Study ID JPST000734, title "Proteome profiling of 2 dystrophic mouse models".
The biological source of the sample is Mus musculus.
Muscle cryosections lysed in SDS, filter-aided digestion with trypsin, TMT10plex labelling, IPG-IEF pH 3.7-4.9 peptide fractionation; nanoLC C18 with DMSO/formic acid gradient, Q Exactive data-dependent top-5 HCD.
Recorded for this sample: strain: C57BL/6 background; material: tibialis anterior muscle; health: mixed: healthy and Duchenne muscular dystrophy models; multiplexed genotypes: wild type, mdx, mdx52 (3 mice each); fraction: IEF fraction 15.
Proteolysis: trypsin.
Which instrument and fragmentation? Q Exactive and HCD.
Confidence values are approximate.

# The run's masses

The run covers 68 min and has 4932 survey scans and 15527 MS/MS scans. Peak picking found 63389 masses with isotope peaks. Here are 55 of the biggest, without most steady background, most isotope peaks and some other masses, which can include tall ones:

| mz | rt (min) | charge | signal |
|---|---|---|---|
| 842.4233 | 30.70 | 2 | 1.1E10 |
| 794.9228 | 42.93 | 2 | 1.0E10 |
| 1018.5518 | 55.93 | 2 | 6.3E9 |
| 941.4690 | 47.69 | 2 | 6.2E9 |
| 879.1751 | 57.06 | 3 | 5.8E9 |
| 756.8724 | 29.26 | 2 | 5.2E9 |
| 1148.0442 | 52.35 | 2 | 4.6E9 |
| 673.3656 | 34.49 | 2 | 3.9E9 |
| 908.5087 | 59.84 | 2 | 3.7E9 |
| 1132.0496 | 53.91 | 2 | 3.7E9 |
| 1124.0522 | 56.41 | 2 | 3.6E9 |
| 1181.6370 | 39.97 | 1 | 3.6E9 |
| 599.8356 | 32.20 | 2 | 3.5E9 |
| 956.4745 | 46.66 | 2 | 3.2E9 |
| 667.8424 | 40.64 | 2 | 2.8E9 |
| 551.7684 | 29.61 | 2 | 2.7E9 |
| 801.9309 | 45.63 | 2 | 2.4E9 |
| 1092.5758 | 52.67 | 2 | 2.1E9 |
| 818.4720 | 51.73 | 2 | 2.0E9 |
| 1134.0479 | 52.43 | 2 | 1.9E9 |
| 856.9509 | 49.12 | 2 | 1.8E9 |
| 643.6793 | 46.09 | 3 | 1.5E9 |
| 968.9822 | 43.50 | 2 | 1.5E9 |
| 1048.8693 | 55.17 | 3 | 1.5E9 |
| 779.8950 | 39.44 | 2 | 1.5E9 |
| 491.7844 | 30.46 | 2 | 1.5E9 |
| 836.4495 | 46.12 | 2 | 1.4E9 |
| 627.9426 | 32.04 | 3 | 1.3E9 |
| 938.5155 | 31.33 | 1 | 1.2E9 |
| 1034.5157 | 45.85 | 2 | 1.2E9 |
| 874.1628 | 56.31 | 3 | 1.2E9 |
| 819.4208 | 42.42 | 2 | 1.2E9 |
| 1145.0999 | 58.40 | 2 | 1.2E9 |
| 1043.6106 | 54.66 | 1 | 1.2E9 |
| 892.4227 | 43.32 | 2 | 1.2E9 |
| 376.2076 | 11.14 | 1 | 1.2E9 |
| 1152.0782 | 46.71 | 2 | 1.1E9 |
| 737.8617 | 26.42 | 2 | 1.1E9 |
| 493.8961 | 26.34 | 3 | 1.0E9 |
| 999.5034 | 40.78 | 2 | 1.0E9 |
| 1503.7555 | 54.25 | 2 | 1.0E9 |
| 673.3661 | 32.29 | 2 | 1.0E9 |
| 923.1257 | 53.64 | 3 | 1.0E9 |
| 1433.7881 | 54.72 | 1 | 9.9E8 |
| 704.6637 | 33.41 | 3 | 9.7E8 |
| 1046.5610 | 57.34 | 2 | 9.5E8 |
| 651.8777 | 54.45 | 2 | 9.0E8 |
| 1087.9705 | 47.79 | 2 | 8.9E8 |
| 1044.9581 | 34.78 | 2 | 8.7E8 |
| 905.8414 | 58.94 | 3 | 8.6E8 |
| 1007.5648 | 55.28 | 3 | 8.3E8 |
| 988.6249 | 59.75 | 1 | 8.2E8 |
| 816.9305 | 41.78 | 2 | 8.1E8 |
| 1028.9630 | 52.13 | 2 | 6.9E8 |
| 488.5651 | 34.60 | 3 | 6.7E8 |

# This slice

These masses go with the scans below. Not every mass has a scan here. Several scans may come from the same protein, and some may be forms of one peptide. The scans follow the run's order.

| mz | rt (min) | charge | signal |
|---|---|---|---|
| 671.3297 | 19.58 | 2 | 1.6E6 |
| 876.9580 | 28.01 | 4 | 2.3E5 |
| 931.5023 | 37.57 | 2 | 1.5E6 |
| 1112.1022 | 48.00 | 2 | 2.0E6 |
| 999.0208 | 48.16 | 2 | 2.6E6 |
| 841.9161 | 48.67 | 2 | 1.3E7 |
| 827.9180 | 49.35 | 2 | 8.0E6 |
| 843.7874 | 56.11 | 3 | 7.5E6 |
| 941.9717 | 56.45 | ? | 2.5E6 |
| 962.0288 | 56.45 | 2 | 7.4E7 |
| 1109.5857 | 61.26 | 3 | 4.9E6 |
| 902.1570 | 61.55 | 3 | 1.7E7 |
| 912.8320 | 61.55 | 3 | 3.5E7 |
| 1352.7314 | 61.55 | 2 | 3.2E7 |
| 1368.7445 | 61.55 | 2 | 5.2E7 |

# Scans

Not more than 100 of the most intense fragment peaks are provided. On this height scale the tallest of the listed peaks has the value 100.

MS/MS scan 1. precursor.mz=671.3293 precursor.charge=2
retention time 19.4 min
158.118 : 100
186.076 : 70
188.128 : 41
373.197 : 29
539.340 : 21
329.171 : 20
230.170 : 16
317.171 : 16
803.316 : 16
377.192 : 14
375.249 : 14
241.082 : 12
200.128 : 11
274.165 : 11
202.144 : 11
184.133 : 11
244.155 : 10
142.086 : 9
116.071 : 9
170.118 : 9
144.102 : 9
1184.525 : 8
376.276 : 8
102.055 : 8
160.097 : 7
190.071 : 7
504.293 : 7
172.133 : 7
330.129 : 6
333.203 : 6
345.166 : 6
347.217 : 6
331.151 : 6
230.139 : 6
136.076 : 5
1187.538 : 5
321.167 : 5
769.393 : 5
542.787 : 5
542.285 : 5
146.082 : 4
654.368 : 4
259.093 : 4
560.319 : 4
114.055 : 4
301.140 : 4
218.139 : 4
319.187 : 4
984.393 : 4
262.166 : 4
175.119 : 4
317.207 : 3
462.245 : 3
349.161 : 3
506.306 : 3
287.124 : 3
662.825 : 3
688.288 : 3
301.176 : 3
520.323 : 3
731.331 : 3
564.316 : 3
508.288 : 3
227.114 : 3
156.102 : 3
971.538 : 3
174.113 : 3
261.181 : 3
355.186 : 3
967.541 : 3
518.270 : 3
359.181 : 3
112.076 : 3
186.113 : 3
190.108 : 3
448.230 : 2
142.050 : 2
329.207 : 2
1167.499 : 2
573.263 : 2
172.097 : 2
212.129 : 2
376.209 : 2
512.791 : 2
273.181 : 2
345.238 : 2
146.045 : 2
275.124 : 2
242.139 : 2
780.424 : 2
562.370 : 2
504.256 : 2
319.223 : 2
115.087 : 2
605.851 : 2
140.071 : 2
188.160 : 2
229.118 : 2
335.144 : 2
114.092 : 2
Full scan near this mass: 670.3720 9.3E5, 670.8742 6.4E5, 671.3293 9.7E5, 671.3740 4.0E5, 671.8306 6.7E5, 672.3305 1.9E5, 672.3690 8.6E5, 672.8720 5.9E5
Assigned peaks:
y1 +K[+229.1629] 376.276
y2 +Y 539.340
y3 +D 654.368
y4 +D 769.393
y7²⁺ +ASR 542.285
b2 +[+42.0106]-SE 259.093
b3 +A 330.129
b5 +SR 573.263
b6 +D 688.288
b7 +D 803.316
b2-H2O 241.082
a1 102.055
Y immonium 136.076
intact tag 230.170
y7²⁺ M+1 542.787
Peptide: [+42.0106]-SEASRDDYK[+229.1629], probability 90%
Source protein: MIF4G domain-containing protein (Mif4gd, Q3UBZ5)

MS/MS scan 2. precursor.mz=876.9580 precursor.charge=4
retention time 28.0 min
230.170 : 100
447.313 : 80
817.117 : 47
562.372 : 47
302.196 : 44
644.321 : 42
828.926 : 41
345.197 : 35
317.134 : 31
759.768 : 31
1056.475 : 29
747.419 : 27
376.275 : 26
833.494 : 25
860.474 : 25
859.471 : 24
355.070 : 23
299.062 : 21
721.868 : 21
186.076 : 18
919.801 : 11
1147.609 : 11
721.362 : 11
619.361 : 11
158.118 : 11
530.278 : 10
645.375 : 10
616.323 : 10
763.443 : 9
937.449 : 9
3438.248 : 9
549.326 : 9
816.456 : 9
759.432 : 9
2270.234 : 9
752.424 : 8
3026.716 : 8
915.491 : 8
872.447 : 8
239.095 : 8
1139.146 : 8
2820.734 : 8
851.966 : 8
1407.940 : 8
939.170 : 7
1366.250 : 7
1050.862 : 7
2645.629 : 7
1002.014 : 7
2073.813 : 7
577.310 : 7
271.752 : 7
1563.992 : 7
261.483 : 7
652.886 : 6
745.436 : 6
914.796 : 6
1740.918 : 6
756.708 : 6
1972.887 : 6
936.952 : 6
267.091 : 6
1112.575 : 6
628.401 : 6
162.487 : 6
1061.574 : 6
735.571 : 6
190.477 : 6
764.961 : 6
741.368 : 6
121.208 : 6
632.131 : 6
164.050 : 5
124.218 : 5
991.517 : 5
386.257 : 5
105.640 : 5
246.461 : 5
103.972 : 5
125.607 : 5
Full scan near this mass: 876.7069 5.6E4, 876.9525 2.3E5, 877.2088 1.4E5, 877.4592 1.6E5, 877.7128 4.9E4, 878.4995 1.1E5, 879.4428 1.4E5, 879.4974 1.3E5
Assigned peaks:
y1 +K[+229.1629] 376.275
y2 +A 447.313
y4 +GD 619.361
y6 +GA 747.419
y9²⁺ +K[+229.1629]AE 652.886
y11²⁺ +AQ 752.424
y12²⁺ +Q 816.456
y16³⁺ 759.432
b1 +[+229.1629]-D 345.197
b3 +AN 530.278
b4 +N 644.321
b5 +P 741.368
b8 +AEN[+0.9840] 1056.475
b14²⁺ 936.952
b20³⁺ 919.801
y14-H2O²⁺ 915.491
a4 616.323
p-NH3⁴⁺ 872.447
internal AQK[+229.1629]A 628.401
internal DAK[+229.1629]T 645.375
intact tag 230.170
y16³⁺ M+1 759.768
b14²⁺ M+1 937.449
Peptide: [+229.1629]-DANNPAEN[+0.9840]GDAK[+229.1629]TDQAQK[+229.1629]AEGAGDAK[+229.1629] picked at isotope +1, probability 90%
Source protein: Non-histone chromosomal protein HMG-17 (Hmgn2, P09602)

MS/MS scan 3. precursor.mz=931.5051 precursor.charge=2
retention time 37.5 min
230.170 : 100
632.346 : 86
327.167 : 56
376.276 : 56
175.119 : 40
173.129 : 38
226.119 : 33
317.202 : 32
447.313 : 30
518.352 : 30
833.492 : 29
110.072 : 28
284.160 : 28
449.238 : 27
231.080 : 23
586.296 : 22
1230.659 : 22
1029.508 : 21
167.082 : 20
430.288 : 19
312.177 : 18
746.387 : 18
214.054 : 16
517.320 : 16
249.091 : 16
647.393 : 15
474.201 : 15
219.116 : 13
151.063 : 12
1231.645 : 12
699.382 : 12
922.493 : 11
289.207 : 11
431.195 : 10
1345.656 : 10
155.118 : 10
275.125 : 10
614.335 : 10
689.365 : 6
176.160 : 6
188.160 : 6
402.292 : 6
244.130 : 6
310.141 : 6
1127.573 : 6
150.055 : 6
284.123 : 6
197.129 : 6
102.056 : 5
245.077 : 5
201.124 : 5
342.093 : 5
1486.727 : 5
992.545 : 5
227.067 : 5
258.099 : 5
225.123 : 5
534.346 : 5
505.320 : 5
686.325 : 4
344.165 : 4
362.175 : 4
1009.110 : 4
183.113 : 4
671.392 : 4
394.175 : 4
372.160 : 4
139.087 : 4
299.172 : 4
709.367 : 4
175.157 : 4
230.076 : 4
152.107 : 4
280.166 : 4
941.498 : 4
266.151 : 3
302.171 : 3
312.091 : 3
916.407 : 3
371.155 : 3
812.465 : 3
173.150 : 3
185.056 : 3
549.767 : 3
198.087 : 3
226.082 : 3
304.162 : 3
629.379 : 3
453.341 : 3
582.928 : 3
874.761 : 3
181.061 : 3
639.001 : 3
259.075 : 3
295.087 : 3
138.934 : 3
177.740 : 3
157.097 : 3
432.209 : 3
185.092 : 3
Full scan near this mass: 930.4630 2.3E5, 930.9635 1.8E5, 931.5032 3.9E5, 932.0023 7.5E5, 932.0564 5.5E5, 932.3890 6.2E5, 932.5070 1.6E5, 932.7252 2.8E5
Assigned peaks:
y1 +K[+229.1629] 376.276
y2 +A 447.313
y3 +A 518.352
y4 +E 647.393
y6 +SV 833.492
y11 1230.659
b1 +[+229.1629]-S 317.202
b2 +L 430.288
b3 +S 517.320
b4 +D 632.346
b5 +G 689.365
b6 +G 746.387
b9 +PAD 1029.508
b14 1486.727
y4-H2O 629.379
b4-H2O 614.335
a1 289.207
a2 402.292
p-H2O²⁺ 922.493
internal GPA 226.119
internal DGG 230.076
internal PAD 284.123
internal PADS 371.155
E immonium 102.056
intact tag 230.170
Peptide: [+229.1629]-SLSDGGPADSVEAAK[+229.1629], probability 90%
Source protein: Nucleosome assembly protein 1-like 4 (Nap1l4, Q78ZA7)

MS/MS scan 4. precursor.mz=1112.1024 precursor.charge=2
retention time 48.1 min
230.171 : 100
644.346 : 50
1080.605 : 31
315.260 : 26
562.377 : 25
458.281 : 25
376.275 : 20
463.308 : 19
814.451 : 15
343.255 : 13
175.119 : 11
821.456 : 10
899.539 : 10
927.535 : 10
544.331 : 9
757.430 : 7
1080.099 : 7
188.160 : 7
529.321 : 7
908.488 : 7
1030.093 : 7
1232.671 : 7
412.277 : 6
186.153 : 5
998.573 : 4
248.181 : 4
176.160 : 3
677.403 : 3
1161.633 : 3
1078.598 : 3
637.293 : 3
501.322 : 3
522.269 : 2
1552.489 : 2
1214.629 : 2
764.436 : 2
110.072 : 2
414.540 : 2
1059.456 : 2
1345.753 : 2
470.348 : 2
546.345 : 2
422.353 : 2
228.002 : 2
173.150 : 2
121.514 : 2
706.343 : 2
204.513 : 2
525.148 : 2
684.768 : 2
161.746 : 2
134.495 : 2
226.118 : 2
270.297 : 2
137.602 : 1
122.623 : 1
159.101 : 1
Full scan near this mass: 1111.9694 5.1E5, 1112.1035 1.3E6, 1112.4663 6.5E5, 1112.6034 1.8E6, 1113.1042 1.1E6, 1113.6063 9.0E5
Assigned peaks:
y1 +K[+229.1629] 376.275
y2 +S 463.308
y3 +V 562.377
y4 +D 677.403
y5 +S 764.436
y6 +G 821.456
y7 +S 908.488
y9 +GI 1078.598
b1 +[+229.1629]-K[+100.0160] 458.281
b2 +A 529.321
b3 +D 644.346
b4 +I 757.430
b5 +G 814.451
b6 +I 927.535
b7 +A 998.573
y10-CH4SO 1161.633
y11-CH4SO 1232.671
y12-CH4SO 1345.753
a2 501.322
a6 899.539
p-CH4SO²⁺ 1080.099
intact tag 230.171
Peptide: [+229.1629]-K[+100.0160]ADIGIAM[+15.9949]GISGSDVSK[+229.1629], probability 90%
Source protein: Sodium/potassium-transporting ATPase subunit alpha-2 (Atp1a2, Q6PIE5)

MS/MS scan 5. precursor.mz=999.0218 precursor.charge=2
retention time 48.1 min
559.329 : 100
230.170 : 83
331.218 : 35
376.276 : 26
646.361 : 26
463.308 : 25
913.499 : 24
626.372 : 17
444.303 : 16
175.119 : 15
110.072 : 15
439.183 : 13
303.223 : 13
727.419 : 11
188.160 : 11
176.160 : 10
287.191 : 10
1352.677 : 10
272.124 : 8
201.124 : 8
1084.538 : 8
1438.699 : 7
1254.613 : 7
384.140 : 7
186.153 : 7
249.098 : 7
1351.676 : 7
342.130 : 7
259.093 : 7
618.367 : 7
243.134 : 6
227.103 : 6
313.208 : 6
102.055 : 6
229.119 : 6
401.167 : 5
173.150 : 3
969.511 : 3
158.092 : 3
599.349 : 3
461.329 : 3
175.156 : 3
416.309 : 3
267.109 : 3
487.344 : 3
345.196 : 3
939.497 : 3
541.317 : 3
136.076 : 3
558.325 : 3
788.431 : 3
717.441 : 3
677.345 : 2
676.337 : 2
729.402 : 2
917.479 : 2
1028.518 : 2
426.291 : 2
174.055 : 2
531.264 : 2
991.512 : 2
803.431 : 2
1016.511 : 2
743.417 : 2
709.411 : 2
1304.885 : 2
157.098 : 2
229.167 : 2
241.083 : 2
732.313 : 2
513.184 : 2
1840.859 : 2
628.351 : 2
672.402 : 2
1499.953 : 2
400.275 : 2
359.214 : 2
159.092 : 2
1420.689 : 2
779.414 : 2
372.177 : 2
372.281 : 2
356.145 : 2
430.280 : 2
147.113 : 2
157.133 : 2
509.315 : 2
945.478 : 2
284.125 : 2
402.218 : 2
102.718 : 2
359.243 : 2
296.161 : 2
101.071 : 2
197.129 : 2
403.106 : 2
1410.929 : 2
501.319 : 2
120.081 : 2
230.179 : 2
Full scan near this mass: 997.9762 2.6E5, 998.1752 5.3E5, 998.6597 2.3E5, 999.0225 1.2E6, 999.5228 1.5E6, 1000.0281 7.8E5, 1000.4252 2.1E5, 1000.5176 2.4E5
Assigned peaks:
y1 +K[+229.1629] 376.276
y2 +S 463.308
y3 +Y 626.372
y4 +T 727.419
y5 +W 913.499
y6 +D 1028.518
y8 +PE 1254.613
y9 +P 1351.676
y9²⁺ 676.337
y10 +S 1438.699
b1 +[+229.1629]-T 331.218
b2 +L 444.303
b3 +D 559.329
b4 +S 646.361
b5 +P 743.417
b7 +PE 969.511
b8 +D 1084.538
y4-H2O 709.411
y10-H2O 1420.689
b2-H2O 426.291
b3-H2O 541.317
b4-H2O 628.351
a1 303.223
a2 416.309
a4 618.367
internal LD-CO 201.124
internal PE 227.103
internal LD 229.119
internal PED 342.130
internal PPED 439.183
E immonium 102.055
Y immonium 136.076
W immonium 159.092
intact tag 230.170
y9 M+1 1352.677
Peptide: [+229.1629]-TLDSPPEDWTYSK[+229.1629], probability 99%
Source protein: NADH-cytochrome b5 reductase 1 (Cyb5r1, Q9DB73)

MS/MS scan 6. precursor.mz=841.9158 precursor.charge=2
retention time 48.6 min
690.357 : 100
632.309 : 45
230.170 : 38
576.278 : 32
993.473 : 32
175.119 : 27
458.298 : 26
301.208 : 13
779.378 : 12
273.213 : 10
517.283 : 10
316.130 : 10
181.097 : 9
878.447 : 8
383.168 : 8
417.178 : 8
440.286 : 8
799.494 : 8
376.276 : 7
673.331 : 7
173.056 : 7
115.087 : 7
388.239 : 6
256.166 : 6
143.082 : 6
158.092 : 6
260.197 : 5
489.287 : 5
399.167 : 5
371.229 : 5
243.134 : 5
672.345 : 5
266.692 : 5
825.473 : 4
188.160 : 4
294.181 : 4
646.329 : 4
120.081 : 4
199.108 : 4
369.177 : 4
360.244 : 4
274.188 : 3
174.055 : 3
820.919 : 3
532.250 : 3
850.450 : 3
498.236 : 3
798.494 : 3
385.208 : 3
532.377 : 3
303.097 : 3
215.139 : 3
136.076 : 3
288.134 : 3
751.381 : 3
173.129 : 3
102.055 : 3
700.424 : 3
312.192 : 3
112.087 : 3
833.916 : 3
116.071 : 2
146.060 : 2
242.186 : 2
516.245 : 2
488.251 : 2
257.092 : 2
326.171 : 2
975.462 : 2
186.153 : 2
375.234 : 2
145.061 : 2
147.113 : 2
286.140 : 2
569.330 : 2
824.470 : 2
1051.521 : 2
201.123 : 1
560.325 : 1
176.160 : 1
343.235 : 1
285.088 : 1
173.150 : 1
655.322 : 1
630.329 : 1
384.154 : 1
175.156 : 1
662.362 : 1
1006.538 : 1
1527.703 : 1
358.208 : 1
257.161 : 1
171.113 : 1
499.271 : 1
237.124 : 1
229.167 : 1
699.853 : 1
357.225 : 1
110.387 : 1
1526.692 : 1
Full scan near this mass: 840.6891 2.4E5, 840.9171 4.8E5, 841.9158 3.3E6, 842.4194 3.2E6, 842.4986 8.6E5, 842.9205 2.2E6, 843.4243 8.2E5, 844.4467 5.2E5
Assigned peaks:
y1 +R 175.119
y2 +V 274.188
y3 +T 375.234
y5 +PW[+31.9898] 690.357
y8 +FVD 1051.521
b1 +[+229.1629]-A 301.208
b2 +S 388.239
b3 +E 517.283
b4 +D 632.309
b5 +F 779.378
b6 +V 878.447
b7 +D 993.473
y1-NH3 158.092
y2-NH3 257.161
y3-H2O 357.225
y3-NH3 358.208
y4-NH3 576.278
y5-H2O 672.345
y5-NH3 673.331
b3-H2O 499.271
b7-H2O 975.462
a1 273.213
a2 360.244
a3 489.287
a5 751.381
a6 850.450
internal TV-CO 173.129
internal TV 201.123
internal PW[+31.9898]-CO 288.134
internal PW[+31.9898] 316.130
internal PW[+31.9898]T-H2O 399.167
internal PW[+31.9898]T 417.178
internal PW[+31.9898]TV 516.245
E immonium 102.055
R-NH3 immonium 112.087
F immonium 120.081
intact tag 230.170
Peptide: [+229.1629]-ASEDFVDPW[+31.9898]TVR, probability 90%
Source protein: Tryptophan--tRNA ligase, cytoplasmic (Wars1, P32921)

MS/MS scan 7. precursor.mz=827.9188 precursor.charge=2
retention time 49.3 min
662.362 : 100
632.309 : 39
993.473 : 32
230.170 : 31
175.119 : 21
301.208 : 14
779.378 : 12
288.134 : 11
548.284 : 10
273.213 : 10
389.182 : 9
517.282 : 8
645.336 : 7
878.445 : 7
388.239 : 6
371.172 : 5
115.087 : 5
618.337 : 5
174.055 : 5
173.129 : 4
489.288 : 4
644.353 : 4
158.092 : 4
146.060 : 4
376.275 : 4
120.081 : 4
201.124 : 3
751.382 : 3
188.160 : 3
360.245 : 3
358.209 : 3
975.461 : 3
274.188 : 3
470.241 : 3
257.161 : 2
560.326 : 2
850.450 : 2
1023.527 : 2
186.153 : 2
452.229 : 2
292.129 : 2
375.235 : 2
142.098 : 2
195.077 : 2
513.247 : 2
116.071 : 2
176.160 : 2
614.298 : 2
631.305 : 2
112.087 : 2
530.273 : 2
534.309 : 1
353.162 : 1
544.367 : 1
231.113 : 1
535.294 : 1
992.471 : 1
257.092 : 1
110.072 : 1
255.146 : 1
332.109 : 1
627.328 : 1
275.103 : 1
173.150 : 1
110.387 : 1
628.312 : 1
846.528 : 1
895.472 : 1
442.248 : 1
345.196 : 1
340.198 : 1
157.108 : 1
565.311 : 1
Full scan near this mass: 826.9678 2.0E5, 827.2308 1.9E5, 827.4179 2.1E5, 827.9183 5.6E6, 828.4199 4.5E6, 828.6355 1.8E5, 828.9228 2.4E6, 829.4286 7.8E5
Against scan 6, the neutral mass is about 27.99 Da lighter. Recurring here: that scan's b3, b4, b5, b6, b7, y1, y2 and y3. Moved by the same mass: scan 6's y5 to 662.362, y8 to 1023.527.
Assigned peaks:
y1 +R 175.119
y2 +V 274.188
y3 +T 375.235
y4 +W[+3.9949] 565.311
y5 +P 662.362
y8 +FVD 1023.527
b1 +[+229.1629]-A 301.208
b2 +S 388.239
b3 +E 517.282
b4 +D 632.309
b5 +F 779.378
b6 +V 878.445
b7 +D 993.473
y1-H2O 157.108
y1-NH3 158.092
y2-NH3 257.161
y3-NH3 358.209
y4-NH3 548.284
y5-H2O 644.353
y5-NH3 645.336
b4-H2O 614.298
b7-H2O 975.461
a1 273.213
a2 360.245
a3 489.288
a5 751.382
a6 850.450
internal TV-CO 173.129
internal TV 201.124
internal PW[+3.9949] 288.134
internal W[+3.9949]T 292.129
internal SED 332.109
internal PW[+3.9949]T-H2O 371.172
internal PW[+3.9949]T 389.182
R-NH3 immonium 112.087
F immonium 120.081
intact tag 230.170
Peptide: [+229.1629]-ASEDFVDPW[+3.9949]TVR, probability 90%
Source protein: Tryptophan--tRNA ligase, cytoplasmic (Wars1, P32921)

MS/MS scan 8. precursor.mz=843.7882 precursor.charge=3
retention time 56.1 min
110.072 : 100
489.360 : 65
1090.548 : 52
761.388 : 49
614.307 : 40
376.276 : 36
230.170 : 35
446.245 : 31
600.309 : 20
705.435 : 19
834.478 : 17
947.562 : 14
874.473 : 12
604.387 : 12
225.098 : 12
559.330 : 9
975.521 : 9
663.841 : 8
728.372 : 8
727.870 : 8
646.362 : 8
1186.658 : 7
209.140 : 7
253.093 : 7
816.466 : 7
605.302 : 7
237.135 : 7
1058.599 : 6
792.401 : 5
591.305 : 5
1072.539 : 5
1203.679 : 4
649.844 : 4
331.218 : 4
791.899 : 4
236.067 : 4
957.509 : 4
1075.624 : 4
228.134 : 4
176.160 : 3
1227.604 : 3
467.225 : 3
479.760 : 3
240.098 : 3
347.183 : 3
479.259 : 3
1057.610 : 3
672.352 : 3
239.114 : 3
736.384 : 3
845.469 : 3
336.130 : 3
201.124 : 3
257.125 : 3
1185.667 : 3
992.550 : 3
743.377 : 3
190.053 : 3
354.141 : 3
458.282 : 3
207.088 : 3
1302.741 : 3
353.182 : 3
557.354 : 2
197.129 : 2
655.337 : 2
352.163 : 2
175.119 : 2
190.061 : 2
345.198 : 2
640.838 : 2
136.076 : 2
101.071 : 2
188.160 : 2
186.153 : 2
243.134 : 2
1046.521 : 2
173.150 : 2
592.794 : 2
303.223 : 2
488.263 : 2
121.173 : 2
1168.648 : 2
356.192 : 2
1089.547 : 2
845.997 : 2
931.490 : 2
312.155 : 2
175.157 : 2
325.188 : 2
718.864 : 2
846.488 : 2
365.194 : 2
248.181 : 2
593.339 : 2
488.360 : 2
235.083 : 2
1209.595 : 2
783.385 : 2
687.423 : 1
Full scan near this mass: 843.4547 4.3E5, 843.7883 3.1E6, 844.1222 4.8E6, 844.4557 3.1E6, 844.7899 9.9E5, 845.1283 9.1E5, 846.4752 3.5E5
Assigned peaks:
y1 +K[+229.1629] 376.276
y2 +L 489.360
y3 +D 604.387
y4 +T 705.435
y5 +E 834.478
y6 +L 947.562
y7 +Q 1075.624
y8 +Q 1203.679
y9 +V 1302.741
b1 +[+229.1629]-T 331.218
b2 +D 446.245
b3 +L 559.330
b4 +S 646.362
b5 +D 761.388
b6 +L 874.473
b7 +T 975.521
b8 +D 1090.548
b9 +H 1227.604
b9²⁺ 614.307
b10²⁺ +V 663.841
b11²⁺ +Q 727.870
b12²⁺ +Q 791.899
y4-H2O 687.423
y5-H2O 816.466
y7-H2O 1057.610
y7-NH3 1058.599
y8-H2O 1185.667
y8-NH3 1186.658
y8-H2O²⁺ 593.339
b5-H2O 743.377
b7-H2O 957.509
b8-H2O 1072.539
b9-H2O 1209.595
b9-H2O²⁺ 605.302
b11-H2O²⁺ 718.864
b12-NH3²⁺ 783.385
a1 303.223
internal LS 201.124
internal HV-CO 209.140
internal DH-CO 225.098
internal VQ 228.134
internal HV 237.135
internal LE 243.134
internal DH 253.093
internal QQ 257.125
internal TDH-H2O 336.130
internal DHV 352.163
internal TDH 354.141
internal VQQ 356.192
internal HVQ 365.194
internal LTDH 467.225
Q immonium 101.071
H immonium 110.072
intact tag 230.170
b11²⁺ M+1 728.372
b12²⁺ M+1 792.401
Peptide: [+229.1629]-TDLSDLTDHVQQLETDLK[+229.1629], probability 99%
Source protein: Macrophage galactose N-acetyl-galactosamine specific lectin 2 (Mgl2, A9XX86)

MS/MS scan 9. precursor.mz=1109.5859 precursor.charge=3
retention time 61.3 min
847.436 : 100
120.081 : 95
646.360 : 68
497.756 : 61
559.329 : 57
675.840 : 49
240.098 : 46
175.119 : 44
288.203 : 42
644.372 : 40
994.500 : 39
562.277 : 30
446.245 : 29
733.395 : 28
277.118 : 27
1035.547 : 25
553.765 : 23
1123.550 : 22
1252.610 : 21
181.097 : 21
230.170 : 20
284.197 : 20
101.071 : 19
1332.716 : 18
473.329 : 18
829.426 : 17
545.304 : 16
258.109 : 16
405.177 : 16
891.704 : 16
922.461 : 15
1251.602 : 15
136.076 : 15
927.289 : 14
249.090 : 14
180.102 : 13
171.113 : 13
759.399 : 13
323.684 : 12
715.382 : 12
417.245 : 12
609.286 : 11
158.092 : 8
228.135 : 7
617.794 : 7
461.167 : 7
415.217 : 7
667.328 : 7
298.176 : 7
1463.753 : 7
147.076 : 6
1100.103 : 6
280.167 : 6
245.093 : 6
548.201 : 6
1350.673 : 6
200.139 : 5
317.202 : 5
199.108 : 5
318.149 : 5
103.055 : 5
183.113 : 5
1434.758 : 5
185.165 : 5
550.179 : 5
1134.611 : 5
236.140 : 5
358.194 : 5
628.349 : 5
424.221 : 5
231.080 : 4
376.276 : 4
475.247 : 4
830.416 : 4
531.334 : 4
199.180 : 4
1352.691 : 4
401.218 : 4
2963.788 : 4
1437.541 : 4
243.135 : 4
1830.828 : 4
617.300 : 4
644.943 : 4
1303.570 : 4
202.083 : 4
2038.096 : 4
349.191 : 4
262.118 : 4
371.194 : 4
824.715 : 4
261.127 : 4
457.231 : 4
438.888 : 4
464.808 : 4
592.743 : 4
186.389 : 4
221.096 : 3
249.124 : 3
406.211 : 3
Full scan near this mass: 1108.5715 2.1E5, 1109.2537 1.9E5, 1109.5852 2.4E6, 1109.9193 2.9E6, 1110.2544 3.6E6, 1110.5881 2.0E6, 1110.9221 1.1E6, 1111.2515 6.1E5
Assigned peaks:
y1 +R 175.119
y2 +L 288.203
y3 +E 417.245
y4 +Q 545.304
y5 +V 644.372
y6 +D 759.399
y7 +Y 922.461
y8 +L 1035.547
y9 +V 1134.611
y11 +PT 1332.716
b1 +[+229.1629]-S 317.202
b2 +E 446.245
b3 +L 559.329
b4 +S 646.360
b5 +S 733.395
b6 +N 847.436
b7 +F 994.500
b8 +E 1123.550
b9 +Q 1251.602
b10 +V 1350.673
b11 +I 1463.753
y1-NH3 158.092
y6-H2O²⁺ 371.194
b4-H2O 628.349
b5-H2O 715.382
b6-H2O 829.426
b6-NH3 830.416
a3 531.334
internal LG 171.113
internal TP-H2O 181.097
internal TP 199.108
internal QV-CO 200.139
internal SN 202.083
internal M[+15.9949]T-CO 221.096
internal QV 228.135
internal M[+15.9949]T-H2O 231.080
internal EQ-H2O 240.098
internal EL 243.135
internal M[+15.9949]T 249.090
internal FE-CO 249.124
internal EQ 258.109
internal LM[+15.9949] 261.127
internal NF 262.118
internal FE 277.118
internal PTV-H2O 280.167
internal ILG 284.197
internal PTV 298.176
internal GLM[+15.9949] 318.149
internal FEQ 405.177
Q immonium 101.071
F immonium 120.081
Y immonium 136.076
intact tag 230.170
b9 M+1 1252.610
Peptide: [+229.1629]-SELSSNFEQVILGLM[+15.9949]TPTVLYDVQELR, probability 99%
Source protein: Annexin A4 (Anxa4, P97429)

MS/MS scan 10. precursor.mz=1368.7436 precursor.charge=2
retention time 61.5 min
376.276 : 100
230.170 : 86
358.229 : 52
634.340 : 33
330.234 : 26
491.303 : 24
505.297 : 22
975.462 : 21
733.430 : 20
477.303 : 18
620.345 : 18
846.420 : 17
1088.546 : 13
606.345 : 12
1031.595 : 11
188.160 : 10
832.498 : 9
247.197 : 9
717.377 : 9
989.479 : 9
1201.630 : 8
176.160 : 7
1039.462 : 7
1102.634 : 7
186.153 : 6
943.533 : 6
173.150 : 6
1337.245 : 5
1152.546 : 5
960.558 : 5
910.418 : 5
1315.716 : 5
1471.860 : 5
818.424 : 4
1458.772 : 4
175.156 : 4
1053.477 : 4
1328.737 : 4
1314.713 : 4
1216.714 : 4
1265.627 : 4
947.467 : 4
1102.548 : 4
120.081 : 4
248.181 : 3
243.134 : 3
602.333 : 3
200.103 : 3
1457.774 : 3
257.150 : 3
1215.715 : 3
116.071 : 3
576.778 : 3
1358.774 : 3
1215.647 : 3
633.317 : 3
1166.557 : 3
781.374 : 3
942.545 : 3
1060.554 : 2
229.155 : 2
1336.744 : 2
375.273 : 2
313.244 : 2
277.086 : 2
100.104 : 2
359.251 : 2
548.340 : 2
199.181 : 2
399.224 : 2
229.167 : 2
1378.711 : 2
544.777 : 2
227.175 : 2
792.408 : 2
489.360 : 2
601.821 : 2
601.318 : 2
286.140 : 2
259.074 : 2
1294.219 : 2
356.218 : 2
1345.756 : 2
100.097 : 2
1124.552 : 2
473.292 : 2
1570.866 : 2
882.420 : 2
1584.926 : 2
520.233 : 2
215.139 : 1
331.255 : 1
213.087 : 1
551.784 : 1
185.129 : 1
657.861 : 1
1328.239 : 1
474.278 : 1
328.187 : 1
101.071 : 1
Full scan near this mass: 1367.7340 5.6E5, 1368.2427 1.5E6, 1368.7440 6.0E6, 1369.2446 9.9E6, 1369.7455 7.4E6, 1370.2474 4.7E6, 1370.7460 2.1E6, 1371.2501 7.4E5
Assigned peaks:
y1 +K[+229.1629] 376.276
y2 +D 491.303
y3 +E 620.345
y4 +L 733.430
y5 +V 832.498
y6 +Q 960.558
y7 +A 1031.595
y8 +A 1102.634
y9 +L 1215.715
y10 +E[+14.0157] 1358.774
y11 +L 1471.860
b1 +[+229.1629]-Q 358.229
b2 +F 505.297
b3 +E 634.340
b4 +M[+15.9949] 781.374
b5 +E 910.418
b6 +E 1039.462
b7 +L 1152.546
b8 +I 1265.627
b9 +L 1378.711
y1-NH3 359.251
y2-H2O 473.292
y2-NH3 474.278
y3-H2O 602.333
y6-H2O 942.545
y6-NH3 943.533
b4-CH4SO 717.377
b5-CH4SO 846.420
b6-CH4SO 975.462
b7-CH4SO 1088.546
b8-CH4SO 1201.630
b9-CH4SO 1314.713
b10-CH4SO 1457.774
b11-CH4SO 1570.866
a1 330.234
a2 477.303
a3 606.345
a5 882.420
a7 1124.552
p-CH4SO²⁺ 1336.744
internal LA 185.129
internal LI-CO 199.181
internal AQ 200.103
internal EL-CO 215.139
internal LI 227.175
internal LE[+14.0157]-CO 229.155
internal EL 243.134
internal LE[+14.0157] 257.150
internal EM[+15.9949]-H2O 259.074
internal EM[+15.9949] 277.086
internal E[+14.0157]LA 328.187
internal ELI 356.218
internal E[+14.0157]LAA 399.224
Q immonium 101.071
F immonium 120.081
intact tag 230.170
y9 M+1 1216.714
b9-CH4SO M+1 1315.716
p-CH4SO²⁺ M+1 1337.245
b10-CH4SO M+1 1458.772
Peptide: [+229.1629]-QFEM[+15.9949]EELILE[+14.0157]LAAQVLEDK[+229.1629], probability 90%
Source protein: Calsequestrin-1 (Casq1, O09165)

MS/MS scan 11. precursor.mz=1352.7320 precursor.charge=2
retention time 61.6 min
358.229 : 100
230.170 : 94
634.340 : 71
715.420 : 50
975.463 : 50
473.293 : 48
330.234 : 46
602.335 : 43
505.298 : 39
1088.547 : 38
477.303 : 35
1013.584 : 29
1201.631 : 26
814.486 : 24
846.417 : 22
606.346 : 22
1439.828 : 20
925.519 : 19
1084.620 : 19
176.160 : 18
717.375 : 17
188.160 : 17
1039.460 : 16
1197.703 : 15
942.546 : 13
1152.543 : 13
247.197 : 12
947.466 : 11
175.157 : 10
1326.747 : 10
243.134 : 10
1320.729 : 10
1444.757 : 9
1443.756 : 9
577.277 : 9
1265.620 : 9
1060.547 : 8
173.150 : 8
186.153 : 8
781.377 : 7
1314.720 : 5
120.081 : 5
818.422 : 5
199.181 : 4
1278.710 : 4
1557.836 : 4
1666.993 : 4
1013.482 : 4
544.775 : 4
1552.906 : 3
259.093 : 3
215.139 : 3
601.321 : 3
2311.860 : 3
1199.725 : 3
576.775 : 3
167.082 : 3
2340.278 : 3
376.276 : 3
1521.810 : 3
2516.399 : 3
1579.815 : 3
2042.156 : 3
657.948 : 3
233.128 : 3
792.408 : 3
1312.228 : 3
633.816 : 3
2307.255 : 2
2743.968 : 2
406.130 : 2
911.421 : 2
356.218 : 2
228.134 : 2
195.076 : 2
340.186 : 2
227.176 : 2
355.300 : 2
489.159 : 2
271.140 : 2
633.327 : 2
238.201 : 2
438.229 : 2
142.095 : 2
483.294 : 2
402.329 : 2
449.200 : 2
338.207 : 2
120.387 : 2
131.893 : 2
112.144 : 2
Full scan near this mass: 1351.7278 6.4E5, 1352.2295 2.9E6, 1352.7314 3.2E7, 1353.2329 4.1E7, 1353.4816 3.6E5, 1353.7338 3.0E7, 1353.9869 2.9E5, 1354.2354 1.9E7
Compared with scan 10, this peptide measures about 32.02 Da lighter. Recurring here: scan 10's b1, b2, b3, b4, b6, b7, b8 and y1. Moved by the same mass: that scan's y10 to 1326.747, y11 to 1439.828.
Assigned peaks:
y1 +K[+229.1629] 376.276
y2 +D[-18.0106] 473.293
y3 +E 602.335
y4 +L 715.420
y5 +V 814.486
y6 +Q 942.546
y7 +A 1013.584
y8 +A 1084.620
y9 +L 1197.703
y10 +E 1326.747
y11 +L 1439.828
y12 +I 1552.906
b1 +[+229.1629]-Q 358.229
b2 +F 505.298
b3 +E 634.340
b4 +M[+15.9949] 781.377
b6 +EE 1039.460
b7 +L 1152.543
b8 +I 1265.620
y6-NH3 925.519
b4-CH4SO 717.375
b5-CH4SO 846.417
b6-CH4SO 975.463
b7-CH4SO 1088.547
b8-CH4SO 1201.631
b9-CH4SO 1314.720
b10-CH4SO 1443.756
a1 330.234
a2 477.303
a3 606.346
p-CH4SO²⁺ 1320.729
internal LI-CO 199.181
internal EL-CO 215.139
internal LI 227.176
internal QV 228.134
internal EL 243.134
internal EE 259.093
internal AAQ 271.140
internal ELI-H2O 338.207
internal ELI 356.218
internal EM[+15.9949]E 406.130
F immonium 120.081
intact tag 230.170
b10-CH4SO M+1 1444.757
Peptide: [+229.1629]-QFEM[+15.9949]EELILELAAQVLED[-18.0106]K[+229.1629], probability 90%
Source protein: Calsequestrin-1 (Casq1, O09165)

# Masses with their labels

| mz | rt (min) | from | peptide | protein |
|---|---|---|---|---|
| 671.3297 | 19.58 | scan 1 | [+42.0106]-SEASRDDYK[+229.1629] | Mif4gd |
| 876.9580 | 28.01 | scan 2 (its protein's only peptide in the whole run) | [+229.1629]-DANNPAEN[+0.9840]GDAK[+229.1629]TDQAQK[+229.1629]AEGAGDAK[+229.1629] picked at isotope +1 | Hmgn2 (rests on one peptide) |
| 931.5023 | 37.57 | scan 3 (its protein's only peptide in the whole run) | [+229.1629]-SLSDGGPADSVEAAK[+229.1629] | Nap1l4 (rests on one peptide) |
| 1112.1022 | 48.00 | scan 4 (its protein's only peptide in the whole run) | [+229.1629]-K[+100.0160]ADIGIAM[+15.9949]GISGSDVSK[+229.1629] | Atp1a2 (rests on one peptide) |
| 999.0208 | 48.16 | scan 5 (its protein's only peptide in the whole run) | [+229.1629]-TLDSPPEDWTYSK[+229.1629] | Cyb5r1 (rests on one peptide) |
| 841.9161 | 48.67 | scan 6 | [+229.1629]-ASEDFVDPW[+31.9898]TVR | Wars1 |
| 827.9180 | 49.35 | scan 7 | [+229.1629]-ASEDFVDPW[+3.9949]TVR | Wars1 |
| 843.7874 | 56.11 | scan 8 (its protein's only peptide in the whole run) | [+229.1629]-TDLSDLTDHVQQLETDLK[+229.1629] | Mgl2 (rests on one peptide) |
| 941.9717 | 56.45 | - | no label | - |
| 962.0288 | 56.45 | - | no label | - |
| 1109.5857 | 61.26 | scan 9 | [+229.1629]-SELSSNFEQVILGLM[+15.9949]TPTVLYDVQELR | Anxa4 |
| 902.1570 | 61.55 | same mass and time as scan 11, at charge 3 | [+229.1629]-QFEM[+15.9949]EELILELAAQVLED[-18.0106]K[+229.1629] | Casq1 |
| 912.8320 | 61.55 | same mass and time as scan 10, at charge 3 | [+229.1629]-QFEM[+15.9949]EELILE[+14.0157]LAAQVLEDK[+229.1629] | Casq1 |
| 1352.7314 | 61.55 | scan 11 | [+229.1629]-QFEM[+15.9949]EELILELAAQVLED[-18.0106]K[+229.1629] | Casq1 |
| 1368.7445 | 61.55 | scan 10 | [+229.1629]-QFEM[+15.9949]EELILE[+14.0157]LAAQVLEDK[+229.1629] | Casq1 |